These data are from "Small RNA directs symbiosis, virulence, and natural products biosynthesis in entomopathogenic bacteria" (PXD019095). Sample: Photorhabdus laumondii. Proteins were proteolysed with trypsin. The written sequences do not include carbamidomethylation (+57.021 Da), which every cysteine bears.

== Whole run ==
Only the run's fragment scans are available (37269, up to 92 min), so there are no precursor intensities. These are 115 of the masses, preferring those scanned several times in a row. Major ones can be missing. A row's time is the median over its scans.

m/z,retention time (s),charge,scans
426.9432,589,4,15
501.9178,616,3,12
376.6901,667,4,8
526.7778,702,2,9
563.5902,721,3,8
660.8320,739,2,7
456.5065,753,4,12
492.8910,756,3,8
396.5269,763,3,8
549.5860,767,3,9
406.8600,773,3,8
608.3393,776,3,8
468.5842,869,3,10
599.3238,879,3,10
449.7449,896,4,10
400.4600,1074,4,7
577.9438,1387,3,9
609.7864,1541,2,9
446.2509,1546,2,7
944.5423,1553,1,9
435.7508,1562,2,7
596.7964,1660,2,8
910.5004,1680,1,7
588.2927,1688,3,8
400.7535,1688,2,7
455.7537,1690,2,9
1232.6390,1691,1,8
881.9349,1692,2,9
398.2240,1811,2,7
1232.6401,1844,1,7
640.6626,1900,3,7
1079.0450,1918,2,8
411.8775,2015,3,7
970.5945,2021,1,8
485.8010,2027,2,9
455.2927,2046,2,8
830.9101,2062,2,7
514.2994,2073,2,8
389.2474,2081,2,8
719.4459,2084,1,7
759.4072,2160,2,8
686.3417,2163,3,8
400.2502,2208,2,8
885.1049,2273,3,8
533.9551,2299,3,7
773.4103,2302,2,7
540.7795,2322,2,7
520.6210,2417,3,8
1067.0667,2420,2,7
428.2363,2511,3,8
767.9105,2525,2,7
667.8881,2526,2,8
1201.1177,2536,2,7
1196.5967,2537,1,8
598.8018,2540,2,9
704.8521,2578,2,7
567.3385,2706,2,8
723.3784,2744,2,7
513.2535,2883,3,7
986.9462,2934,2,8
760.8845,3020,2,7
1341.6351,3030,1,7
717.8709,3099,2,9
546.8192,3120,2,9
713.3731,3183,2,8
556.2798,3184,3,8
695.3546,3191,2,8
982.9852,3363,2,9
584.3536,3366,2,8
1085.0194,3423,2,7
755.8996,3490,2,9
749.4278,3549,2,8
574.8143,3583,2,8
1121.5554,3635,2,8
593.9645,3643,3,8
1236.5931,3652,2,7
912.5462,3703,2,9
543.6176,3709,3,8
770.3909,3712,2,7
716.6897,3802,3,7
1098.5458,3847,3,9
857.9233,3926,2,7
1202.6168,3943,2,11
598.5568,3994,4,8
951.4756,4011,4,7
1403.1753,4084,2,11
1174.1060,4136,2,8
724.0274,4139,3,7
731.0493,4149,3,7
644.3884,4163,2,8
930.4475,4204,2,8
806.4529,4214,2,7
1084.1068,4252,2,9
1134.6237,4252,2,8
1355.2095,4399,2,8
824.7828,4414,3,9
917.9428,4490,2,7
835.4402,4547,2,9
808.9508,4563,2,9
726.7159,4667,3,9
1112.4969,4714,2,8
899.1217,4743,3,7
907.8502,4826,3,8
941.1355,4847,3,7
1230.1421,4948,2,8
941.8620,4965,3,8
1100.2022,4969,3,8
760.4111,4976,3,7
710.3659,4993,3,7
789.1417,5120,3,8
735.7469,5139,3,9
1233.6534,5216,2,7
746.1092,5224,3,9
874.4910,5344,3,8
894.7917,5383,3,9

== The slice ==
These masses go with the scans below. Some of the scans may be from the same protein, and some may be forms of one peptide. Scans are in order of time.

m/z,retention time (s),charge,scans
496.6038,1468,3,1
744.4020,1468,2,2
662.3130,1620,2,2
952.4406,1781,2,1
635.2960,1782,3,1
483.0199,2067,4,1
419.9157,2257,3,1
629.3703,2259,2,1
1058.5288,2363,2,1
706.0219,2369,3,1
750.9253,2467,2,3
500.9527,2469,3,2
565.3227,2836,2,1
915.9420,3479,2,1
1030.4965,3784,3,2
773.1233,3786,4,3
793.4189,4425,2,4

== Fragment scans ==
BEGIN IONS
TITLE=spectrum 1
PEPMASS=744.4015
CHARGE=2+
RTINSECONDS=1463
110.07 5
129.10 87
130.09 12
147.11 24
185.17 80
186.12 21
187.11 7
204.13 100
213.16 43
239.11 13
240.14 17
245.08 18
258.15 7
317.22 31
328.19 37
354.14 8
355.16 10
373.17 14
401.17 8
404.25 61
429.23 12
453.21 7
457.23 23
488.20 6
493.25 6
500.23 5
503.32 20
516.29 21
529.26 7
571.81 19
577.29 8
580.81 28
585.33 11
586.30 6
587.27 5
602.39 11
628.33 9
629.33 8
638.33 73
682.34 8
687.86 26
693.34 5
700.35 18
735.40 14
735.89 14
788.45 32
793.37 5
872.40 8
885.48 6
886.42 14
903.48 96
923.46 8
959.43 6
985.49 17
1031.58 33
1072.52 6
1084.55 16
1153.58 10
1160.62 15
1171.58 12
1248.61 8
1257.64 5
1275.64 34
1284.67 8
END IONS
Possible identities: {"LVDEKN[Deamidated]GEVVSIGK": "99%"}
Marked peaks:
147.11: y1 +K
204.13: y2 +G
317.22: y3 +I
404.25: y4 +S
503.32: y5 +V
602.39: y6 +V
788.45: y8 +GE
903.48: y9 +N[Deamidated]
1031.58: y10 +K
516.29: y10²⁺
1160.62: y11 +E
580.81: y11²⁺
1275.64: y12 +D
638.33: y12²⁺
687.86: y13²⁺ +V
213.16: b2 +LV
328.19: b3 +D
457.23: b4 +E
585.33: b5 +K
700.35: b6 +N[Deamidated]
886.42: b8 +GE
985.49: b9 +V
493.25: b9²⁺
1084.55: b10 +V
1171.58: b11 +S
586.30: b11²⁺
1284.67: b12 +I
129.10: y1-H2O
130.09: y1-NH3
186.12: y2-H2O
187.11: y2-NH3
885.48: y9-H2O
571.81: y11-H2O²⁺
1257.64: y12-H2O
629.33: y12-H2O²⁺
682.34: b6-H2O
1153.58: b11-H2O
577.29: b11-H2O²⁺
185.17: a2
429.23: a4
735.40: p-H2O²⁺
735.89: p-NH3²⁺
240.14: internal EK-H2O
245.08: internal DE
258.15: internal EK
355.16: internal DEK-H2O
373.17: internal DEK
401.17: internal N[Deamidated]GEV
488.20: internal DEKN[Deamidated]

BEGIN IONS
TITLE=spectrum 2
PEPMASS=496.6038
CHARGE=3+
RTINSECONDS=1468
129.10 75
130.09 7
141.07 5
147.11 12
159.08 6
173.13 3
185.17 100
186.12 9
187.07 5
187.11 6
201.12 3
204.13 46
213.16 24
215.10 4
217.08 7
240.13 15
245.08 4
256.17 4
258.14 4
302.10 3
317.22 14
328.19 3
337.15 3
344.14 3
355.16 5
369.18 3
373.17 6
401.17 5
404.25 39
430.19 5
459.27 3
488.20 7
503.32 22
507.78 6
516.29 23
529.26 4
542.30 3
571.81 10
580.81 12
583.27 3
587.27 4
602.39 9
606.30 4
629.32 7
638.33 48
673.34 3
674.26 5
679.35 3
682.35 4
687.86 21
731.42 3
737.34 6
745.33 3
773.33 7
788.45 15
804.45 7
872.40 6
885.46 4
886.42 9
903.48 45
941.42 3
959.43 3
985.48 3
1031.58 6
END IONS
Same neutral mass as scan 1, in a different charge state and at about the same time. Shared peaks include scan 1's y6, y8, y9, y10, y10²⁺, y11²⁺, y12²⁺ and y13²⁺.
Possible identities: {"LVDEKN[Deamidated]GEVVSIGK": "99%"}
Marked peaks:
147.11: y1 +K
204.13: y2 +G
317.22: y3 +I
404.25: y4 +S
503.32: y5 +V
602.39: y6 +V
731.42: y7 +E
788.45: y8 +G
903.48: y9 +N[Deamidated]
1031.58: y10 +K
516.29: y10²⁺
580.81: y11²⁺ +E
638.33: y12²⁺ +D
687.86: y13²⁺ +V
213.16: b2 +LV
328.19: b3 +D
886.42: b8
985.48: b9 +V
129.10: y1-H2O
130.09: y1-NH3
186.12: y2-H2O
187.11: y2-NH3
885.46: y9-H2O
507.78: y10-NH3²⁺
571.81: y11-H2O²⁺
629.32: y12-H2O²⁺
185.17: a2
159.08: internal GE-CO
173.13: internal SI-CO
187.07: internal GE
201.12: internal SI
215.10: internal VD
217.08: internal DE-CO
240.13: internal EK-H2O
245.08: internal DE
258.14: internal EK
302.10: internal N[Deamidated]GE
344.14: internal VDE
355.16: internal DEK-H2O
373.17: internal DEK
401.17: internal N[Deamidated]GEV
430.19: internal EKN[Deamidated]G
488.20: internal DEKN[Deamidated]

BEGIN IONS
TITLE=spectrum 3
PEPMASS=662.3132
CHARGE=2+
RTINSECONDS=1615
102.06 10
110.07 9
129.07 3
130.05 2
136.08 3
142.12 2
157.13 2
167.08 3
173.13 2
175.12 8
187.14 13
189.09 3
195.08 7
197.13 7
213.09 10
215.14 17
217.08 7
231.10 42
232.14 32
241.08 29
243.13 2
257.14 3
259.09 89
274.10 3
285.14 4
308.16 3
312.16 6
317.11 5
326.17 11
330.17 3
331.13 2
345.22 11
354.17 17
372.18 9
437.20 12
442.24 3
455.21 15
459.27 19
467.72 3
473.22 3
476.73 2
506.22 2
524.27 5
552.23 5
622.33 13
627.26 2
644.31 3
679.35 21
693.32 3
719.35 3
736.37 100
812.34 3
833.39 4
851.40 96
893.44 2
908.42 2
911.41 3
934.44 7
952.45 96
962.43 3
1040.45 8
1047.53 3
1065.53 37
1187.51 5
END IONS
Possible identities: {"EELTDGGYNIGR": "99%"}
Marked peaks:
175.12: y1 +R
232.14: y2 +G
345.22: y3 +I
459.27: y4 +N
622.33: y5 +Y
679.35: y6 +G
736.37: y7 +G
851.40: y8 +D
952.45: y9 +T
476.73: y9²⁺
1065.53: y10 +L
259.09: b2 +EE
372.18: b3 +L
473.22: b4 +T
442.24: y4-NH3
719.35: y7-NH3
833.39: y8-H2O
934.44: y9-H2O
467.72: y9-H2O²⁺
1047.53: y10-H2O
524.27: y10-H2O²⁺
241.08: b2-H2O
354.17: b3-H2O
455.21: b4-H2O
627.26: b6-H2O
102.06: a1
231.10: a2
187.14: internal LT-CO
189.09: internal TD-CO
197.13: internal LT-H2O
215.14: internal LT
217.08: internal TD
243.13: internal EL
274.10: internal TDG
312.16: internal LTD-H2O
330.17: internal LTD
331.13: internal TDGG
136.08: imm. Y
Looks chimeric with: HFEVFGGECSR/2 at m/z 662.79, with b2 285.14, y7 812.34, y8 911.41, y9 1040.45, y10 1187.51

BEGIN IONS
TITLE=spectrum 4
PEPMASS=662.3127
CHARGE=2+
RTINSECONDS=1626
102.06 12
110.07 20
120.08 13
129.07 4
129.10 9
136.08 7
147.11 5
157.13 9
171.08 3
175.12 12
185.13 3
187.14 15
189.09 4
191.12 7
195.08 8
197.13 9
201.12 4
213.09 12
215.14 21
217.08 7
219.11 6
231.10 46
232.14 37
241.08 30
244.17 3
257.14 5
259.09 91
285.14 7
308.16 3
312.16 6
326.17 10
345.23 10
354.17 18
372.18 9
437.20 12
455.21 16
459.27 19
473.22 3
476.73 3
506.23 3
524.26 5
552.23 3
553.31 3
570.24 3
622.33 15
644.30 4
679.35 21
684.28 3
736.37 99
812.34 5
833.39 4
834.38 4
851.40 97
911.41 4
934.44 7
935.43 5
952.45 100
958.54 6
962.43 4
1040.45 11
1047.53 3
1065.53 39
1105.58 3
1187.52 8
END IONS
The same precursor as scan 3 and at about the same time. The peaks in common include that scan's y4, y5, y6, y7, y8, y9, y9²⁺ and y10.
Possible identities: {"EELTDGGYNIGR": "99%"}
Marked peaks:
175.12: y1 +R
232.14: y2 +G
345.23: y3 +I
459.27: y4 +N
622.33: y5 +Y
679.35: y6 +G
736.37: y7 +G
851.40: y8 +D
952.45: y9 +T
476.73: y9²⁺
1065.53: y10 +L
259.09: b2 +EE
372.18: b3 +L
473.22: b4 +T
833.39: y8-H2O
834.38: y8-NH3
934.44: y9-H2O
935.43: y9-NH3
1047.53: y10-H2O
524.26: y10-H2O²⁺
241.08: b2-H2O
354.17: b3-H2O
455.21: b4-H2O
570.24: b5-H2O
684.28: b7-H2O
102.06: a1
231.10: a2
187.14: internal LT-CO
189.09: internal TD-CO
197.13: internal LT-H2O
215.14: internal LT
217.08: internal TD
136.08: imm. Y
Looks chimeric with: HFEVFGGECSR/2 at m/z 662.79, with b2 285.14, y7 812.34, y8 911.41, y9 1040.45, y10 1187.52

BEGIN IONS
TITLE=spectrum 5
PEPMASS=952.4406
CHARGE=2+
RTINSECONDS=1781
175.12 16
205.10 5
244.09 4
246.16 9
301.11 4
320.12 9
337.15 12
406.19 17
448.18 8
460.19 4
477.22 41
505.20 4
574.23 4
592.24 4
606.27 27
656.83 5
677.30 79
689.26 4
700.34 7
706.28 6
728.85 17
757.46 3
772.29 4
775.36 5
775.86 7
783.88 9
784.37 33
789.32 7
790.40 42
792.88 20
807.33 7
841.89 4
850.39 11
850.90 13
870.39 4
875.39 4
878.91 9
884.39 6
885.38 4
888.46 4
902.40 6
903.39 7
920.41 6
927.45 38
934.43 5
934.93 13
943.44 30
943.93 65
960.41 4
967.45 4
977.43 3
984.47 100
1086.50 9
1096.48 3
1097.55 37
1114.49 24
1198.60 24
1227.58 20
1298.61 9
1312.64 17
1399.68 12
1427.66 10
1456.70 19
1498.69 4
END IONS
Possible identities: {"FGDQGSNTLGHIAEACAR": "99%"}
Marked peaks:
175.12: y1 +R
246.16: y2 +A
406.19: y3 +C
477.22: y4 +A
606.27: y5 +E
677.30: y6 +A
790.40: y7 +I
927.45: y8 +H
984.47: y9 +G
1097.55: y10 +L
1198.60: y11 +T
1312.64: y12 +N
656.83: y12²⁺
1399.68: y13 +S
700.34: y13²⁺
1456.70: y14 +G
728.85: y14²⁺
792.88: y15²⁺ +Q
850.39: y16²⁺ +D
878.91: y17²⁺ +G
205.10: b2 +FG
320.12: b3 +D
448.18: b4 +Q
505.20: b5 +G
592.24: b6 +S
706.28: b7 +N
807.33: b8 +T
920.41: b9 +L
977.43: b10 +G
1114.49: b11 +H
1227.58: b12 +I
1298.61: b13 +A
1427.66: b14 +E
1498.69: b15 +A
967.45: y9-NH3
783.88: y15-H2O²⁺
784.37: y15-NH3²⁺
841.89: y16-NH3²⁺
870.39: y17-NH3²⁺
574.23: b6-H2O
689.26: b7-NH3
789.32: b8-H2O
902.40: b9-H2O
903.39: b9-NH3
960.41: b10-NH3
1096.48: b11-H2O
1086.50: a11
943.44: p-H2O²⁺
943.93: p-NH3²⁺
244.09: internal DQ
301.11: internal GDQ
850.90: y16²⁺ isotope

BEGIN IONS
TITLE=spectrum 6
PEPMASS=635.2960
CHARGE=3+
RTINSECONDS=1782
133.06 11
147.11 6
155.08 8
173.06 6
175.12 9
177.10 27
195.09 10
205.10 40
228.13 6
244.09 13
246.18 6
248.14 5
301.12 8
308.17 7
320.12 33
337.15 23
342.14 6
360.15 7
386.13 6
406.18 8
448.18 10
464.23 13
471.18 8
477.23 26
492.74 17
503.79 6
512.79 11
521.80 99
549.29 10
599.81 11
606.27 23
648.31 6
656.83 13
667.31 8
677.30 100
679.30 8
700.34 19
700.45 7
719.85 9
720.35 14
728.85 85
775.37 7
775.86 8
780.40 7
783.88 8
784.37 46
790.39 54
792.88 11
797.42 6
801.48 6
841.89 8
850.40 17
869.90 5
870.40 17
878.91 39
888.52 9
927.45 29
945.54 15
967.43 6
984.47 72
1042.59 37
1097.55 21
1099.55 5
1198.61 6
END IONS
The same neutral mass as scan 5, in a different charge state and at about the same time. Recurring here: that scan's y10, y11, y12²⁺, y13²⁺, y14²⁺, y15²⁺, y16²⁺ and y17²⁺.
Possible identities: {"FGDQGSNTLGHIAEACAR": "99%"}
Marked peaks:
175.12: y1 +R
406.18: y3 +CA
477.23: y4 +A
606.27: y5 +E
677.30: y6 +A
790.39: y7 +I
927.45: y8 +H
464.23: y8²⁺
984.47: y9 +G
492.74: y9²⁺
1097.55: y10 +L
549.29: y10²⁺
1198.61: y11 +T
599.81: y11²⁺
656.83: y12²⁺ +N
700.34: y13²⁺ +S
728.85: y14²⁺ +G
792.88: y15²⁺ +Q
850.40: y16²⁺ +D
878.91: y17²⁺ +G
205.10: b2 +FG
320.12: b3 +D
448.18: b4 +Q
648.31: y12-NH3²⁺
719.85: y14-H2O²⁺
783.88: y15-H2O²⁺
784.37: y15-NH3²⁺
841.89: y16-NH3²⁺
869.90: y17-H2O²⁺
870.40: y17-NH3²⁺
177.10: a2
173.06: internal GD
195.09: internal GH
244.09: internal DQ
301.12: internal GDQ
308.17: internal LGH
360.15: internal GSNT
720.35: y14-H2O²⁺ isotope

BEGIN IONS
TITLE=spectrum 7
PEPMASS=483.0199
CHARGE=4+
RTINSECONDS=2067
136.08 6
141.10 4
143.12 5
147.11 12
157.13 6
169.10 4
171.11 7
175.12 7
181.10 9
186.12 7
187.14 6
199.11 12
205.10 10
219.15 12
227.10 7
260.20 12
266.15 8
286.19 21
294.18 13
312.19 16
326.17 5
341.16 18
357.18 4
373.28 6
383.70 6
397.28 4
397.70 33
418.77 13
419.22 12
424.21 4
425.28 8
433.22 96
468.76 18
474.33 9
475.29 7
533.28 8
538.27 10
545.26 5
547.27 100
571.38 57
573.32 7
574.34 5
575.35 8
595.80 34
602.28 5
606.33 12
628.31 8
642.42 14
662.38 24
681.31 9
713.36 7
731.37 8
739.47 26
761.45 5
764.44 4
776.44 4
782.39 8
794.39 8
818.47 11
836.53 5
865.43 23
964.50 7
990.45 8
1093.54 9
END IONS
Possible identities: {"TGNRHDLAVEPPAPTILK": "99%"}
Marked peaks:
147.11: y1 +K
260.20: y2 +L
373.28: y3 +I
187.14: y3²⁺
474.33: y4 +T
571.38: y5 +P
286.19: y5²⁺
642.42: y6 +A
739.47: y7 +P
836.53: y8 +P
418.77: y8²⁺
681.31: b6
341.16: b6²⁺
794.39: b7 +L
397.70: b7²⁺
865.43: b8 +A
433.22: b8²⁺
964.50: b9 +V
1093.54: b10 +E
547.27: b10²⁺
595.80: b11²⁺ +P
424.21: b8-H2O²⁺
538.27: b10-H2O²⁺
141.10: internal PA-CO
143.12: internal AV-CO
169.10: internal PA
171.11: internal AV
181.10: internal PT-H2O
199.11: internal PT
227.10: internal EP
266.15: internal PPA
294.18: internal PTI-H2O
312.19: internal PTI
326.17: internal VEP
425.28: internal PTIL

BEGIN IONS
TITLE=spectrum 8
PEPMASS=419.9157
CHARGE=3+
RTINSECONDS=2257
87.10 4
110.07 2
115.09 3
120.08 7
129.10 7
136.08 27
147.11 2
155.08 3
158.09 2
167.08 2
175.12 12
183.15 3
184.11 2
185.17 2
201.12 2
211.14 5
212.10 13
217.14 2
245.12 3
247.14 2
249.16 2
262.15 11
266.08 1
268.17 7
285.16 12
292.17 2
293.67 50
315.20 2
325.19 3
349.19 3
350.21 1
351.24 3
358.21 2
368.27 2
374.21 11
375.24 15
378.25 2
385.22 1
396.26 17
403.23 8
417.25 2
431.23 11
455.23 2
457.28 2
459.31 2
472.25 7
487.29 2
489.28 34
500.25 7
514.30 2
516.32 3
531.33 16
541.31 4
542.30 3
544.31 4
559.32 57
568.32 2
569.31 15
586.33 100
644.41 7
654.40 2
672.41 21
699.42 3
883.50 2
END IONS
Possible identities: {"KGPLYLPNLSR": "99%"}
Marked peaks:
175.12: y1 +R
262.15: y2 +S
375.24: y3 +L
489.28: y4 +N
586.33: y5 +P
293.67: y5²⁺
699.42: y6 +L
350.21: y6²⁺
396.26: b4
559.32: b5 +Y
672.41: b6 +L
883.50: b8 +PN
158.09: y1-NH3
245.12: y2-NH3
358.21: y3-NH3
472.25: y4-NH3
568.32: y5-H2O
569.31: y5-NH3
285.16: y5-NH3²⁺
378.25: b4-H2O
541.31: b5-H2O
654.40: b6-H2O
368.27: a4
531.33: a5
644.41: a6
155.08: internal GP
183.15: internal PL-CO
184.11: internal PN-CO
201.12: internal LS
211.14: internal PL
212.10: internal PN
268.17: internal GPL
325.19: internal LPN
374.21: internal PLY
431.23: internal GPLY
487.29: internal PLYL
136.08: imm. Y

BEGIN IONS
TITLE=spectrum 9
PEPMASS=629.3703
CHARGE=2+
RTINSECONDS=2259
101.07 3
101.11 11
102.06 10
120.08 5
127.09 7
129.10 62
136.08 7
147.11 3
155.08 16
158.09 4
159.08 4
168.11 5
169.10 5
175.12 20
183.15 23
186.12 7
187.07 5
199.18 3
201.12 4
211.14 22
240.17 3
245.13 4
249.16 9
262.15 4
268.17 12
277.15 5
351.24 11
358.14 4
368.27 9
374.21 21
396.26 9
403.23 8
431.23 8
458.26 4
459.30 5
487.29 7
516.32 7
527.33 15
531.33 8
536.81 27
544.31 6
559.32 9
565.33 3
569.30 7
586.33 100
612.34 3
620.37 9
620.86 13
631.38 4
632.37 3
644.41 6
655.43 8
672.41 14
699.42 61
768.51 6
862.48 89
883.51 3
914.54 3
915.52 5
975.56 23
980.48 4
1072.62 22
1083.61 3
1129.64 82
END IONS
The same neutral mass as scan 8, at another charge and at about the same time. Shared peaks include scan 8's b4, b5, b6, b8, y1, y2, y5 and y6.
Possible identities: {"KGPLYLPNLSR": "99%"}
Marked peaks:
175.12: y1 +R
262.15: y2 +S
586.33: y5 +PNL
699.42: y6 +L
862.48: y7 +Y
975.56: y8 +L
1072.62: y9 +P
536.81: y9²⁺
1129.64: y10 +G
186.12: b2 +KG
396.26: b4 +PL
559.32: b5 +Y
672.41: b6 +L
883.51: b8 +PN
1083.61: b10 +LS
158.09: y1-NH3
245.13: y2-NH3
569.30: y5-NH3
168.11: b2-H2O
169.10: b2-NH3
101.11: a1
368.27: a4
531.33: a5
644.41: a6
620.37: p-H2O²⁺
620.86: p-NH3²⁺
127.09: internal GP-CO
155.08: internal GP
183.15: internal PL-CO
201.12: internal LS
211.14: internal PL
249.16: internal LY-CO
268.17: internal GPL
277.15: internal LY
374.21: internal PLY
431.23: internal GPLY
487.29: internal PLYL
136.08: imm. Y

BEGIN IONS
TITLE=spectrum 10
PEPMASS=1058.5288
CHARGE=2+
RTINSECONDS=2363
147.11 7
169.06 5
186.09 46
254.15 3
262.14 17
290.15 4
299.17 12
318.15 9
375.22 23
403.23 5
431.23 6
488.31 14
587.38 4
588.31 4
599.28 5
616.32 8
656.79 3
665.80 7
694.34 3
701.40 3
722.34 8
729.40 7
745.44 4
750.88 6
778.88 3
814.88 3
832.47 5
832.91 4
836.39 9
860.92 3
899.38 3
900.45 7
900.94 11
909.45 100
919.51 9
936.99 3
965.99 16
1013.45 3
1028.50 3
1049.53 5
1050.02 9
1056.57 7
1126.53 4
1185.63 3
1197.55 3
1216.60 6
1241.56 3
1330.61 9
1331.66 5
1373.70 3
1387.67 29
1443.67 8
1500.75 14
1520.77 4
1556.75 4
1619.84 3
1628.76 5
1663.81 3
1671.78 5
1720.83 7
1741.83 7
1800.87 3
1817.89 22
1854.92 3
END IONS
Possible identities: {"ANLPGYLGNCHSSGTVILDK": "99%"}
Marked peaks:
147.11: y1 +K
262.14: y2 +D
375.22: y3 +L
488.31: y4 +I
587.38: y5 +V
745.44: y7 +GT
919.51: y9 +SS
1056.57: y10 +H
1216.60: y11 +C
1387.67: y13 +GN
694.34: y13²⁺
1500.75: y14 +L
750.88: y14²⁺
1663.81: y15 +Y
1720.83: y16 +G
860.92: y16²⁺
1817.89: y17 +P
909.45: y17²⁺
965.99: y18²⁺ +L
186.09: b2 +AN
299.17: b3 +L
729.40: b7
1197.55: b11
599.28: b11²⁺
1628.76: b16
814.88: b16²⁺
1741.83: b17 +I
1854.92: b18 +L
1800.87: y17-NH3
900.94: y17-NH3²⁺
169.06: b2-NH3
701.40: a7
1049.53: p-H2O²⁺
1050.02: p-NH3²⁺
318.15: internal PGY
431.23: internal LPGY

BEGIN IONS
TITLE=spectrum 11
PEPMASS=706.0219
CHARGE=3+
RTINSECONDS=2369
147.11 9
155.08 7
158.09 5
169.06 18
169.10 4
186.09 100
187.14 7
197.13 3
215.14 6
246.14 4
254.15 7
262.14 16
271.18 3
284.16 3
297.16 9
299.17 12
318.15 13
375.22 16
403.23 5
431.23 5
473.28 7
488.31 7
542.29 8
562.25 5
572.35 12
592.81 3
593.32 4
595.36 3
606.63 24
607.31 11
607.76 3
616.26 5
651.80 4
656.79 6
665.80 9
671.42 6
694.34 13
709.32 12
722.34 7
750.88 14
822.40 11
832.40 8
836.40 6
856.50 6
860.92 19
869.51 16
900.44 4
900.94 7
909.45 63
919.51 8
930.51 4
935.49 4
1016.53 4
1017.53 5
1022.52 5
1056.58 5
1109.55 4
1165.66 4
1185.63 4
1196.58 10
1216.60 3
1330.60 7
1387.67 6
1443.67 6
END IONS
The same neutral mass as scan 10, in a different charge state and at about the same time. Shared peaks include that scan's y9, y10, y11, y13, y13²⁺, y14²⁺, y16²⁺ and y17²⁺.
Possible identities: {"ANLPGYLGNCHSSGTVILDK": "99%"}
Marked peaks:
147.11: y1 +K
262.14: y2 +D
375.22: y3 +L
488.31: y4 +I
919.51: y9
1056.58: y10 +H
1216.60: y11 +C
1387.67: y13 +GN
694.34: y13²⁺
750.88: y14²⁺ +L
860.92: y16²⁺ +GY
909.45: y17²⁺ +P
606.63: y17³⁺
186.09: b2 +AN
299.17: b3 +L
900.94: y17-NH3²⁺
169.06: b2-NH3
158.09: a2
271.18: a3
155.08: internal PG
318.15: internal PGY
431.23: internal LPGY
Looks chimeric with: LTSSSLLFDDQGK/2 at m/z 705.86, with b2 215.14, y5 562.25, y6 709.32, y7 822.40, y8 935.49, y9 1022.52, y10 1109.55, y11 1196.58

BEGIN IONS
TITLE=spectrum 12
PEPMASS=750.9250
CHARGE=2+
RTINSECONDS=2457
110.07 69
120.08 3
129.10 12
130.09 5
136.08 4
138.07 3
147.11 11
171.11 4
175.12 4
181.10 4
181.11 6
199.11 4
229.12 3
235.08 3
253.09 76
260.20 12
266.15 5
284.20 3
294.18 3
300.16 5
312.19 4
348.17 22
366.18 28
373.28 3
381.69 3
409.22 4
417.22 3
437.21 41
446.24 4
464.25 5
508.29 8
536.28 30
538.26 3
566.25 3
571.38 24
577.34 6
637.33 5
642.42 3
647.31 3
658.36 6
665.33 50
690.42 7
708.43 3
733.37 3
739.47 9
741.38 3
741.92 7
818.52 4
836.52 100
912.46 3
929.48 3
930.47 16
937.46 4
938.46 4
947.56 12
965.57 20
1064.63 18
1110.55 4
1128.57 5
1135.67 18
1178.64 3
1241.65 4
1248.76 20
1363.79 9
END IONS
Against scan 7, the neutral mass is about 428.22 Da lighter. The peaks in common include that scan's y1, y2, y3, y5, y6, y7 and y8. Moved by the same mass: scan 7's b6 to 253.09 (b2 here), b7 to 366.18 (b3 here), b8 to 437.21 (b4 here), b9 to 536.28 (b5 here), b10 to 665.33 (b6 here).
Possible identities: {"HDLAVEPPAPTILK": "99%"}
Marked peaks:
147.11: y1 +K
260.20: y2 +L
373.28: y3 +I
571.38: y5 +PT
642.42: y6 +A
739.47: y7 +P
836.52: y8 +P
965.57: y9 +E
1064.63: y10 +V
1135.67: y11 +A
1248.76: y12 +L
1363.79: y13 +D
253.09: b2 +HD
366.18: b3 +L
437.21: b4 +A
536.28: b5 +V
665.33: b6 +E
381.69: b7²⁺ +P
930.47: b9 +PA
1128.57: b11 +PT
1241.65: b12 +I
129.10: y1-H2O
130.09: y1-NH3
818.52: y8-H2O
947.56: y9-H2O
235.08: b2-H2O
348.17: b3-H2O
647.31: b6-H2O
912.46: b9-H2O
1110.55: b11-H2O
409.22: a4
508.29: a5
637.33: a6
741.92: p-H2O²⁺
171.11: internal AV
181.10: internal PT-H2O
199.11: internal PT
229.12: internal DL
266.15: internal PPA
284.20: internal LAV
294.18: internal PTI-H2O
300.16: internal DLA
312.19: internal PTI
464.25: internal PPAPT
577.34: internal PPAPTI
110.07: imm. H

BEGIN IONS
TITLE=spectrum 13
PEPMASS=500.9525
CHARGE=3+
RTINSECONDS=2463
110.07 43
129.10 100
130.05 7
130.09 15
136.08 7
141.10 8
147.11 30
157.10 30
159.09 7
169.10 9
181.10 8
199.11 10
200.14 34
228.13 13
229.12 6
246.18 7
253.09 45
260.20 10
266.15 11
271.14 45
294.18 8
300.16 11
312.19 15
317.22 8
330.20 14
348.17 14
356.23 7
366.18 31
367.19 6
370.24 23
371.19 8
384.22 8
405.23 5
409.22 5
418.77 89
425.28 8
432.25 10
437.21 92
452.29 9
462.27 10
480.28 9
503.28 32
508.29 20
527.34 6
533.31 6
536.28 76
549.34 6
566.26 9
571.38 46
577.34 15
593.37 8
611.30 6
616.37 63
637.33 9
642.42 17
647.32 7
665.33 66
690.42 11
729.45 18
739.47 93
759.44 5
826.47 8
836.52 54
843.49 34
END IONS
Same neutral mass as scan 12, in a different charge state and at about the same time. The peaks in common include that scan's b5, b6, y1, y2, y5, y6, y7 and y8.
Possible identities: {"HDLAVEPPAPTILK": "99%"}
Marked peaks:
147.11: y1 +K
260.20: y2 +L
571.38: y5 +PTI
642.42: y6 +A
739.47: y7 +P
370.24: y7²⁺
836.52: y8 +P
418.77: y8²⁺
253.09: b2 +HD
366.18: b3 +L
437.21: b4 +A
536.28: b5 +V
665.33: b6 +E
129.10: y1-H2O
130.09: y1-NH3
616.37: y12-NH3²⁺
348.17: b3-H2O
647.32: b6-H2O
409.22: a4
508.29: a5
637.33: a6
141.10: internal PA-CO
169.10: internal PA
181.10: internal PT-H2O
199.11: internal PT
229.12: internal DL
266.15: internal PPA
294.18: internal PTI-H2O
300.16: internal DLA
312.19: internal PTI
367.19: internal PAPT
425.28: internal PTIL
480.28: internal PAPTI
577.34: internal PPAPTI
593.37: internal PAPTIL
110.07: imm. H
Looks chimeric with: GVNILADAVK/2 at m/z 500.30, with b2 157.10, y2 246.18, b3 271.14, y3 317.22, b4 384.22, y4 432.25, y5 503.28, y7 729.45, y8 843.49

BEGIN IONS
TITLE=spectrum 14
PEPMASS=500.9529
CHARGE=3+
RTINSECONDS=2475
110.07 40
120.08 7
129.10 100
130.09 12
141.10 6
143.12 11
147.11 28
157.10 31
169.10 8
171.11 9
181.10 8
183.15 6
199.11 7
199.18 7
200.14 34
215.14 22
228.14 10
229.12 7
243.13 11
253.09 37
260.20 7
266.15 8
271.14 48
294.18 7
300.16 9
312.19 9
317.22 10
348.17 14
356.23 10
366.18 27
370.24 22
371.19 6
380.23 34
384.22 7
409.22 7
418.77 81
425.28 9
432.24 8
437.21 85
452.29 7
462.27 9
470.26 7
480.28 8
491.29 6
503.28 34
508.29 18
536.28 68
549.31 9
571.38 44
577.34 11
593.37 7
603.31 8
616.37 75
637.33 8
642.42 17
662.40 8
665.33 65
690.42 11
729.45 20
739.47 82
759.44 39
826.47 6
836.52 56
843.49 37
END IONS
The same precursor as scan 13 and at about the same time. Shared peaks include that scan's y1, y2, y5, y6, y7, y7²⁺, y8 and y8²⁺.
Possible identities: {"HDLAVEPPAPTILK": "99%"}
Marked peaks:
147.11: y1 +K
260.20: y2 +L
571.38: y5 +PTI
642.42: y6 +A
739.47: y7 +P
370.24: y7²⁺
836.52: y8 +P
418.77: y8²⁺
253.09: b2 +HD
366.18: b3 +L
437.21: b4 +A
536.28: b5 +V
665.33: b6 +E
129.10: y1-H2O
130.09: y1-NH3
616.37: y12-NH3²⁺
348.17: b3-H2O
409.22: a4
508.29: a5
637.33: a6
141.10: internal PA-CO
143.12: internal AV-CO
169.10: internal PA
171.11: internal AV
181.10: internal PT-H2O
199.11: internal PT
215.14: internal TI
229.12: internal DL
266.15: internal PPA
294.18: internal PTI-H2O
300.16: internal DLA
312.19: internal PTI
425.28: internal PTIL
480.28: internal PAPTI
577.34: internal PPAPTI
593.37: internal PAPTIL
110.07: imm. H
Looks chimeric with: GVNILADAVK/2 at m/z 500.30, with b2 157.10, b3 271.14, y3 317.22, b4 384.22, y4 432.24, y5 503.28, y7 729.45, y8 843.49

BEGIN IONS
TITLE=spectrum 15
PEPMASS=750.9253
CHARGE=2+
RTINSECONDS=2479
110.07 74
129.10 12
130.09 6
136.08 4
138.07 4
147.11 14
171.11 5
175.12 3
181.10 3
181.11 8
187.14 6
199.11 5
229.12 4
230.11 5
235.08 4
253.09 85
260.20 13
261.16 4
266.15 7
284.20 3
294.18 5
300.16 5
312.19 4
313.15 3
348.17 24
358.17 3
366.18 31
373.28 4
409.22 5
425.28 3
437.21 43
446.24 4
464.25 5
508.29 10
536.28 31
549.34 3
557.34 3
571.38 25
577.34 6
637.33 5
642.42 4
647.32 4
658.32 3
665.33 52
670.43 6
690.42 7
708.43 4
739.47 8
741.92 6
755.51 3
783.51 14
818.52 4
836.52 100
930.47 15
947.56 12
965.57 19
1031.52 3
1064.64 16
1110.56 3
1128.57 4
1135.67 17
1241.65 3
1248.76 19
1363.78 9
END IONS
The same neutral mass as scan 13, in a different charge state and at about the same time. Shared peaks include scan 13's b5, b6, y1, y2, y5, y6, y7 and y8.
Possible identities: {"HDLAVEPPAPTILK": "99%"}
Marked peaks:
147.11: y1 +K
260.20: y2 +L
373.28: y3 +I
571.38: y5 +PT
642.42: y6 +A
739.47: y7 +P
836.52: y8 +P
965.57: y9 +E
1064.64: y10 +V
1135.67: y11 +A
1248.76: y12 +L
1363.78: y13 +D
253.09: b2 +HD
366.18: b3 +L
437.21: b4 +A
536.28: b5 +V
665.33: b6 +E
930.47: b9 +PPA
1128.57: b11 +PT
1241.65: b12 +I
129.10: y1-H2O
130.09: y1-NH3
818.52: y8-H2O
947.56: y9-H2O
235.08: b2-H2O
348.17: b3-H2O
647.32: b6-H2O
1110.56: b11-H2O
409.22: a4
508.29: a5
637.33: a6
741.92: p-H2O²⁺
171.11: internal AV
181.10: internal PT-H2O
199.11: internal PT
229.12: internal DL
266.15: internal PPA
284.20: internal LAV
294.18: internal PTI-H2O
300.16: internal DLA
312.19: internal PTI
425.28: internal PTIL
464.25: internal PPAPT
577.34: internal PPAPTI
110.07: imm. H

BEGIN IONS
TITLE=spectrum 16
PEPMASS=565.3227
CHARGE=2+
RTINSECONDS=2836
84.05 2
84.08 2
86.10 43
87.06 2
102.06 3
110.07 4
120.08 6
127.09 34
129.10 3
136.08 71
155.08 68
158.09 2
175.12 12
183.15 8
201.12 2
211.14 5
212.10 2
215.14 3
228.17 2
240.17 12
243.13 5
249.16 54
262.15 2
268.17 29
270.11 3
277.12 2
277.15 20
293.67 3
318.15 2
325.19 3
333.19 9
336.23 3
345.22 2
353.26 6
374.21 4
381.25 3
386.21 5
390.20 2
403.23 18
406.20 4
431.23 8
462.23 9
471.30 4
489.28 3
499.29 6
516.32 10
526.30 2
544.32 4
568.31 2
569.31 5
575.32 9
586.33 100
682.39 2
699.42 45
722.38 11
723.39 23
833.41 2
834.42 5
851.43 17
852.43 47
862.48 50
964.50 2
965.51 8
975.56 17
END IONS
Compared with scan 8, this peptide measures about 128.09 Da lighter. Recurring here: scan 8's y1, y2, y4, y5, y5²⁺ and y6. Shifted by that mass: scan 8's b4 to 268.17 (b3 here), b5 to 431.23 (b4 here), b6 to 544.32 (b5 here).
Possible identities: {"GPLYLPNLSR": "99%"}
Marked peaks:
175.12: y1 +R
262.15: y2 +S
489.28: y4 +NL
586.33: y5 +P
293.67: y5²⁺
699.42: y6 +L
862.48: y7 +Y
975.56: y8 +L
155.08: b2 +GP
268.17: b3 +L
431.23: b4 +Y
544.32: b5 +L
158.09: y1-NH3
569.31: y5-NH3
682.39: y6-NH3
526.30: b5-H2O
127.09: a2
240.17: a3
403.23: a4
516.32: a5
183.15: internal PL-CO
201.12: internal LS
211.14: internal PL
212.10: internal PN
325.19: internal LPN
374.21: internal PLY
86.10: imm. L/I
87.06: imm. N
136.08: imm. Y
Looks chimeric with: YLEFLESAR/2 at m/z 564.29, with b2 277.15, y3 333.19, b3 406.20, y4 462.23, y5 575.32, y6 722.38, y7 851.43, y8 964.50

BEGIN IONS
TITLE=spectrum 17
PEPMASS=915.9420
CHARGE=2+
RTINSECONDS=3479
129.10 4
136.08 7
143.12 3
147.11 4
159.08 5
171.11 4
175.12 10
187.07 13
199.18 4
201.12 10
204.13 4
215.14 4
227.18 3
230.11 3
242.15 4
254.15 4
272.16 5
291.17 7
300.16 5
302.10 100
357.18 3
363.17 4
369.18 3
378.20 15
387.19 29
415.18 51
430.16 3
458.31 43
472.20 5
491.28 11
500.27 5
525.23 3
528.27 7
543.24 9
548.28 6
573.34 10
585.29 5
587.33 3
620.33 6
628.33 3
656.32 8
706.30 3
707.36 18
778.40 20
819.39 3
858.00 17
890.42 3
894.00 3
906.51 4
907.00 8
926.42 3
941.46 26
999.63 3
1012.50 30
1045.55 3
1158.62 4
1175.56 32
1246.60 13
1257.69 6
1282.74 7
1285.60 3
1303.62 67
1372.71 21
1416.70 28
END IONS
Possible identities: {"DADIIGAYAYASELSSGK": "99%"}
Marked peaks:
147.11: y1 +K
204.13: y2 +G
291.17: y3 +S
378.20: y4 +S
491.28: y5 +L
620.33: y6 +E
707.36: y7 +S
778.40: y8 +A
941.46: y9 +Y
1012.50: y10 +A
1175.56: y11 +Y
1246.60: y12 +A
1303.62: y13 +G
1416.70: y14 +I
187.07: b2 +DA
302.10: b3 +D
415.18: b4 +I
528.27: b5 +I
585.29: b6 +G
656.32: b7 +A
819.39: b8 +Y
890.42: b9 +A
129.10: y1-H2O
1285.60: y13-H2O
159.08: a2
387.19: a4
500.27: a5
628.33: a7
143.12: internal IG-CO
171.11: internal IG
199.18: internal II-CO
201.12: internal LS
227.18: internal II
242.15: internal IGA
300.16: internal ADI
363.17: internal GAYA
136.08: imm. Y

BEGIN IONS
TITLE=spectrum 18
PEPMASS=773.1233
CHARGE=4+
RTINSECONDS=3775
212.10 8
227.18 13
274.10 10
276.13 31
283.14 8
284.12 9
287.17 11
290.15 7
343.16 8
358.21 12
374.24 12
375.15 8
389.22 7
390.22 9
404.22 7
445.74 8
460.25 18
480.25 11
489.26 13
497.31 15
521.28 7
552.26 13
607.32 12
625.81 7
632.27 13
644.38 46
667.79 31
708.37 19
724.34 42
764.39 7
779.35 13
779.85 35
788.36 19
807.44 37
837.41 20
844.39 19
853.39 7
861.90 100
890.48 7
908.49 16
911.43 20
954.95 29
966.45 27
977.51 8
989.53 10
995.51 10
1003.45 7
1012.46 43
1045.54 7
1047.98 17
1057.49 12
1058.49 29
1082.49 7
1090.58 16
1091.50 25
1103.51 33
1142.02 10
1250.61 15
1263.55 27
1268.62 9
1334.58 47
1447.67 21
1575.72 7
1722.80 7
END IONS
Possible identities: {"TGKPIFYTSADSVFQIACHEETFGLDR": "99%"}
Marked peaks:
290.15: y2 +DR
460.25: y4 +GL
607.32: y5 +F
708.37: y6 +T
837.41: y7 +E
966.45: y8 +E
1103.51: y9 +H
552.26: y9²⁺
1263.55: y10 +C
632.27: y10²⁺
1334.58: y11 +A
667.79: y11²⁺
1447.67: y12 +I
724.34: y12²⁺
1575.72: y13 +Q
788.36: y13²⁺
1722.80: y14 +F
861.90: y14²⁺
911.43: y15²⁺ +V
954.95: y16²⁺ +S
1012.46: y17²⁺ +D
1047.98: y18²⁺ +A
1091.50: y19²⁺ +S
1142.02: y20²⁺ +T
287.17: b3 +TGK
497.31: b5 +PI
644.38: b6 +F
807.44: b7 +Y
404.22: b7²⁺
908.49: b8 +T
1268.62: b12
779.35: y13-H2O²⁺
779.85: y13-NH3²⁺
853.39: y14-NH3²⁺
1003.45: y17-H2O²⁺
1082.49: y19-H2O²⁺
890.48: b8-H2O
445.74: b8-H2O²⁺
977.51: b9-H2O
489.26: b9-H2O²⁺
1250.61: b12-H2O
625.81: b12-H2O²⁺
274.10: internal SAD
276.13: internal FQ
358.21: internal PIF
375.15: internal TSAD
389.22: internal FQI
521.28: internal PIFY

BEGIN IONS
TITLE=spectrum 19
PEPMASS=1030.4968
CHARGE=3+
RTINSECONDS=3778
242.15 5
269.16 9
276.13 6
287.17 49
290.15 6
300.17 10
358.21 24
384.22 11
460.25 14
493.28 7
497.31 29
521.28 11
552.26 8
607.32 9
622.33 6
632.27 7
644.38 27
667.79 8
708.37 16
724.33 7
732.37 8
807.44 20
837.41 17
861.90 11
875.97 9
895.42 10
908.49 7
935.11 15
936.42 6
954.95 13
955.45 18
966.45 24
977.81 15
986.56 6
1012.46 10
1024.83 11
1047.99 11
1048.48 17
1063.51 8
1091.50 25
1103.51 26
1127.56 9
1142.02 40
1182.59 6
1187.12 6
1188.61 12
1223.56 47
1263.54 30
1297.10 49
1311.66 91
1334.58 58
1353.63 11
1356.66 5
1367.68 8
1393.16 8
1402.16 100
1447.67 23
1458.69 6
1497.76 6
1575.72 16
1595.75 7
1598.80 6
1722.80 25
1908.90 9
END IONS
Same neutral mass as scan 18, in a different charge state and at about the same time. The peaks in common include that scan's y13, y14, y14²⁺, y16²⁺, y17²⁺, y18²⁺, y19²⁺ and y20²⁺.
Possible identities: {"TGKPIFYTSADSVFQIACHEETFGLDR": "99%"}
Marked peaks:
290.15: y2 +DR
460.25: y4 +GL
607.32: y5 +F
708.37: y6 +T
837.41: y7 +E
966.45: y8 +E
1103.51: y9 +H
552.26: y9²⁺
1263.54: y10 +C
632.27: y10²⁺
1334.58: y11 +A
667.79: y11²⁺
1447.67: y12 +I
724.33: y12²⁺
1575.72: y13 +Q
1722.80: y14 +F
861.90: y14²⁺
1908.90: y16 +SV
954.95: y16²⁺
1012.46: y17²⁺ +D
1047.99: y18²⁺ +A
1091.50: y19²⁺ +S
1142.02: y20²⁺ +T
1223.56: y21²⁺ +Y
1297.10: y22²⁺ +F
1353.63: y23²⁺ +I
1402.16: y24²⁺ +P
935.11: y24³⁺
977.81: y25³⁺ +K
287.17: b3 +TGK
384.22: b4 +P
497.31: b5 +I
644.38: b6 +F
807.44: b7 +Y
908.49: b8 +T
1367.68: b13
1393.16: y24-H2O²⁺
269.16: b3-H2O
1024.83: p-NH3³⁺
242.15: internal QI
276.13: internal FQ
358.21: internal PIF
521.28: internal PIFY
622.33: internal PIFYT
955.45: y16²⁺ isotope
1048.48: y18²⁺ isotope
Looks chimeric with: LWYTSVPSPAELGNEIER/2 at m/z 1031.02, with b2 300.17, y10 1127.56, y12 1311.66, y14 1497.76, y15 1598.80

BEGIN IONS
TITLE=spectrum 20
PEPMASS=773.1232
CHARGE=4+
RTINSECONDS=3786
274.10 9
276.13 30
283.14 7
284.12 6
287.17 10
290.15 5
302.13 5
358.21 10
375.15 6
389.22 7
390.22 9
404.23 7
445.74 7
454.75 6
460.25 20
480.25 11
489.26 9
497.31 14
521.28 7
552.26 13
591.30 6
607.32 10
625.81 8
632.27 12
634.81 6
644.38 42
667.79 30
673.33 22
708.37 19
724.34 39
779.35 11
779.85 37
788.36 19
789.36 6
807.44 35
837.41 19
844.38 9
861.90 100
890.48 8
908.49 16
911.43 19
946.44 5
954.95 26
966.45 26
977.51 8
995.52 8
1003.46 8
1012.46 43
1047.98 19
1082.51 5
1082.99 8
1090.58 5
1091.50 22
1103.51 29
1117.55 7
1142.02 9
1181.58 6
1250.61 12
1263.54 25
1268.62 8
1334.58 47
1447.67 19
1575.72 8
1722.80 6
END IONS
The same precursor as scan 18 and at about the same time. Shared peaks include that scan's y14, y14²⁺, y15²⁺, y16²⁺, y17²⁺, y18²⁺, y19²⁺ and y20²⁺.
Possible identities: {"TGKPIFYTSADSVFQIACHEETFGLDR": "99%"}
Marked peaks:
290.15: y2 +DR
460.25: y4 +GL
607.32: y5 +F
708.37: y6 +T
837.41: y7 +E
966.45: y8 +E
1103.51: y9 +H
552.26: y9²⁺
1263.54: y10 +C
632.27: y10²⁺
1334.58: y11 +A
667.79: y11²⁺
1447.67: y12 +I
724.34: y12²⁺
1575.72: y13 +Q
788.36: y13²⁺
1722.80: y14 +F
861.90: y14²⁺
911.43: y15²⁺ +V
954.95: y16²⁺ +S
1012.46: y17²⁺ +D
1047.98: y18²⁺ +A
1091.50: y19²⁺ +S
1142.02: y20²⁺ +T
287.17: b3 +TGK
497.31: b5 +PI
644.38: b6 +F
807.44: b7 +Y
404.23: b7²⁺
908.49: b8 +T
454.75: b8²⁺
995.52: b9 +S
1181.58: b11 +AD
591.30: b11²⁺
1268.62: b12 +S
634.81: b12²⁺
779.35: y13-H2O²⁺
779.85: y13-NH3²⁺
946.44: y16-NH3²⁺
1003.46: y17-H2O²⁺
1082.99: y19-NH3²⁺
890.48: b8-H2O
445.74: b8-H2O²⁺
977.51: b9-H2O
489.26: b9-H2O²⁺
1250.61: b12-H2O
625.81: b12-H2O²⁺
274.10: internal SAD
276.13: internal FQ
284.12: internal DSV-H2O
302.13: internal DSV
358.21: internal PIF
375.15: internal TSAD
389.22: internal FQI
521.28: internal PIFY

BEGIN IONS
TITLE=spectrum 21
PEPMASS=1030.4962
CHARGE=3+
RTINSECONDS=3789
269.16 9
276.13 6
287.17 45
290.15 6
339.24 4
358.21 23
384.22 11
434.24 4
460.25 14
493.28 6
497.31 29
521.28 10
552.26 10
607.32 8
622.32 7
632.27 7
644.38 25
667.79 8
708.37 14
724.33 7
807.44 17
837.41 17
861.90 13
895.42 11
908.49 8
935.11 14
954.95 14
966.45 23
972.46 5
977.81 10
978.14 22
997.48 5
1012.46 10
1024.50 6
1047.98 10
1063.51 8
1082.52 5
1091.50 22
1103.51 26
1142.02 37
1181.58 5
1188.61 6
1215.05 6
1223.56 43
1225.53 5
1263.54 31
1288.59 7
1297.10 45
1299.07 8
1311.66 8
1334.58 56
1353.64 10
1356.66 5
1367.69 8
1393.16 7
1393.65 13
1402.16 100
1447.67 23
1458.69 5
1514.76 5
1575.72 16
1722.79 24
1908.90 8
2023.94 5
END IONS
Same precursor as scan 19 and at about the same time. Recurring here: scan 19's y19²⁺, y20²⁺, y21²⁺, y22²⁺, y23²⁺, y24²⁺, y24³⁺ and y25³⁺.
Possible identities: {"TGKPIFYTSADSVFQIACHEETFGLDR": "99%"}
Marked peaks:
290.15: y2 +DR
460.25: y4 +GL
607.32: y5 +F
708.37: y6 +T
837.41: y7 +E
966.45: y8 +E
1103.51: y9 +H
552.26: y9²⁺
1263.54: y10 +C
632.27: y10²⁺
1334.58: y11 +A
667.79: y11²⁺
1447.67: y12 +I
724.33: y12²⁺
1575.72: y13 +Q
1722.79: y14 +F
861.90: y14²⁺
1908.90: y16 +SV
954.95: y16²⁺
2023.94: y17 +D
1012.46: y17²⁺
1047.98: y18²⁺ +A
1091.50: y19²⁺ +S
1142.02: y20²⁺ +T
1223.56: y21²⁺ +Y
1297.10: y22²⁺ +F
1353.64: y23²⁺ +I
1402.16: y24²⁺ +P
935.11: y24³⁺
977.81: y25³⁺ +K
287.17: b3 +TGK
384.22: b4 +P
497.31: b5 +I
644.38: b6 +F
807.44: b7 +Y
908.49: b8 +T
1181.58: b11 +SAD
1367.69: b13 +SV
1514.76: b14 +F
1215.05: y21-NH3²⁺
1393.16: y24-H2O²⁺
1393.65: y24-NH3²⁺
269.16: b3-H2O
1024.50: p-H2O³⁺
276.13: internal FQ
339.24: internal KPI
358.21: internal PIF
521.28: internal PIFY
622.32: internal PIFYT
978.14: y25³⁺ isotope

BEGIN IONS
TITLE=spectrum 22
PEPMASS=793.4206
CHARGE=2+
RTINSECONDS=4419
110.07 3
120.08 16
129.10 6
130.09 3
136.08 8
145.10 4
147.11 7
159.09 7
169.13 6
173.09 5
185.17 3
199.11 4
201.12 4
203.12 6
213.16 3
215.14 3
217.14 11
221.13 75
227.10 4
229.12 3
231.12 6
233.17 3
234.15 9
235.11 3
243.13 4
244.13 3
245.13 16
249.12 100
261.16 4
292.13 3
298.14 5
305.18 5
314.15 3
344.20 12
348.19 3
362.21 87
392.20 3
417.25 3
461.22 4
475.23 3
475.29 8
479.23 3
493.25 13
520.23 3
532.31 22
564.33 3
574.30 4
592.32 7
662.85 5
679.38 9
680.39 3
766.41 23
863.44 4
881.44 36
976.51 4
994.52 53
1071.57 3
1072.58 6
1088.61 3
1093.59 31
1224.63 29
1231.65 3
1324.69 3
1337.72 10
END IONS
Possible identities: {"TFIMVLDSFGIGASK": "99%"}
Marked peaks:
147.11: y1 +K
234.15: y2 +S
305.18: y3 +A
475.29: y5 +IG
532.31: y6 +G
679.38: y7 +F
766.41: y8 +S
881.44: y9 +D
994.52: y10 +L
1093.59: y11 +V
1337.72: y13 +IM
249.12: b2 +TF
362.21: b3 +I
493.25: b4 +M
592.32: b5 +V
1224.63: b11
129.10: y1-H2O
130.09: y1-NH3
976.51: y10-H2O
231.12: b2-H2O
344.20: b3-H2O
574.30: b5-H2O
221.13: a2
564.33: a5
185.17: internal VL-CO
201.12: internal LD-CO
213.16: internal VL
217.14: internal IM-CO
229.12: internal LD
233.17: internal FI-CO
235.11: internal SF
245.13: internal IM
261.16: internal FI
292.13: internal SFG
392.20: internal FIM
120.08: imm. F
680.39: y7 isotope

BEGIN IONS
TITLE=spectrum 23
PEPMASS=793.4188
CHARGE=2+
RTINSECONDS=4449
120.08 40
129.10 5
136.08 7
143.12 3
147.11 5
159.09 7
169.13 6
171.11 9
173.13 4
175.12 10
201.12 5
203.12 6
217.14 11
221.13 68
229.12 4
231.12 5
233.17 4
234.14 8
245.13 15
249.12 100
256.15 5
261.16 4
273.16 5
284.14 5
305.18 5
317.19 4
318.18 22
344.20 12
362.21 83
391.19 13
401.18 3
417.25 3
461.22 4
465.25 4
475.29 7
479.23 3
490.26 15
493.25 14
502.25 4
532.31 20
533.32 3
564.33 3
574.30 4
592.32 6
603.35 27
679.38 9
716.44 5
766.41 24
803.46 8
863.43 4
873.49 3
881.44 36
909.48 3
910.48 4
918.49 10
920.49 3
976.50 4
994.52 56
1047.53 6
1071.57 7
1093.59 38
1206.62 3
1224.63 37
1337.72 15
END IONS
The same precursor as scan 22 and at about the same time. Shared peaks include that scan's y3, y6, y7, y8, y9, y10, y11 and y13.
Possible identities: {"TFIMVLDSFGIGASK": "99%"}
Marked peaks:
147.11: y1 +K
234.14: y2 +S
305.18: y3 +A
532.31: y6 +GIG
679.38: y7 +F
766.41: y8 +S
881.44: y9 +D
994.52: y10 +L
1093.59: y11 +V
1337.72: y13 +IM
249.12: b2 +TF
362.21: b3 +I
493.25: b4 +M
592.32: b5 +V
1224.63: b11
129.10: y1-H2O
863.43: y9-H2O
976.50: y10-H2O
231.12: b2-H2O
344.20: b3-H2O
574.30: b5-H2O
1206.62: b11-H2O
221.13: a2
465.25: a4
564.33: a5
143.12: internal GI-CO
171.11: internal GI
201.12: internal LD-CO
217.14: internal IM-CO
229.12: internal LD
233.17: internal FI-CO
245.13: internal IM
261.16: internal FI
318.18: internal FGI
120.08: imm. F
533.32: y6 isotope

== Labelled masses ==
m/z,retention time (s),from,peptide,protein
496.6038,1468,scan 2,LVDEKN[Deamidated]GEVVSIGK,deoB
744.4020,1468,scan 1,LVDEKN[Deamidated]GEVVSIGK,deoB
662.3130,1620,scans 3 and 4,EELTDGGYNIGR,deoB
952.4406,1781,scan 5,FGDQGSNTLGHIAEACAR,deoB
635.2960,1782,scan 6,FGDQGSNTLGHIAEACAR,deoB
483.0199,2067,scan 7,TGNRHDLAVEPPAPTILK,deoB
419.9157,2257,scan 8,KGPLYLPNLSR,deoB
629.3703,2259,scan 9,KGPLYLPNLSR,deoB
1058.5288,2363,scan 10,ANLPGYLGNCHSSGTVILDK,deoB
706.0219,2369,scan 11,ANLPGYLGNCHSSGTVILDK,deoB
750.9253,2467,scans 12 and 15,HDLAVEPPAPTILK,deoB
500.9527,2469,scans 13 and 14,HDLAVEPPAPTILK,deoB
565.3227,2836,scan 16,GPLYLPNLSR,deoB
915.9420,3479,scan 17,DADIIGAYAYASELSSGK,deoB
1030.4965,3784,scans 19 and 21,TGKPIFYTSADSVFQIACHEETFGLDR,deoB
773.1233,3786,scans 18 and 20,TGKPIFYTSADSVFQIACHEETFGLDR,deoB
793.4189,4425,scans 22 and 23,TFIMVLDSFGIGASK,deoB

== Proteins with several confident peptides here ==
- Scans 1, 2, 3, 4, 5, 6, 7, 8, 9, 10, 11, 12, 13, 14, 15, 16, 17, 18, 19, 20, 21, 22 and 23: 11 peptides of Phosphopentomutase (deoB, Q7N931). These scans cover residues 4-18, 23-40, 48-58, 79-96, 136-155, 163-189, 199-210, 227-244 and 246-259 of its 407 residues.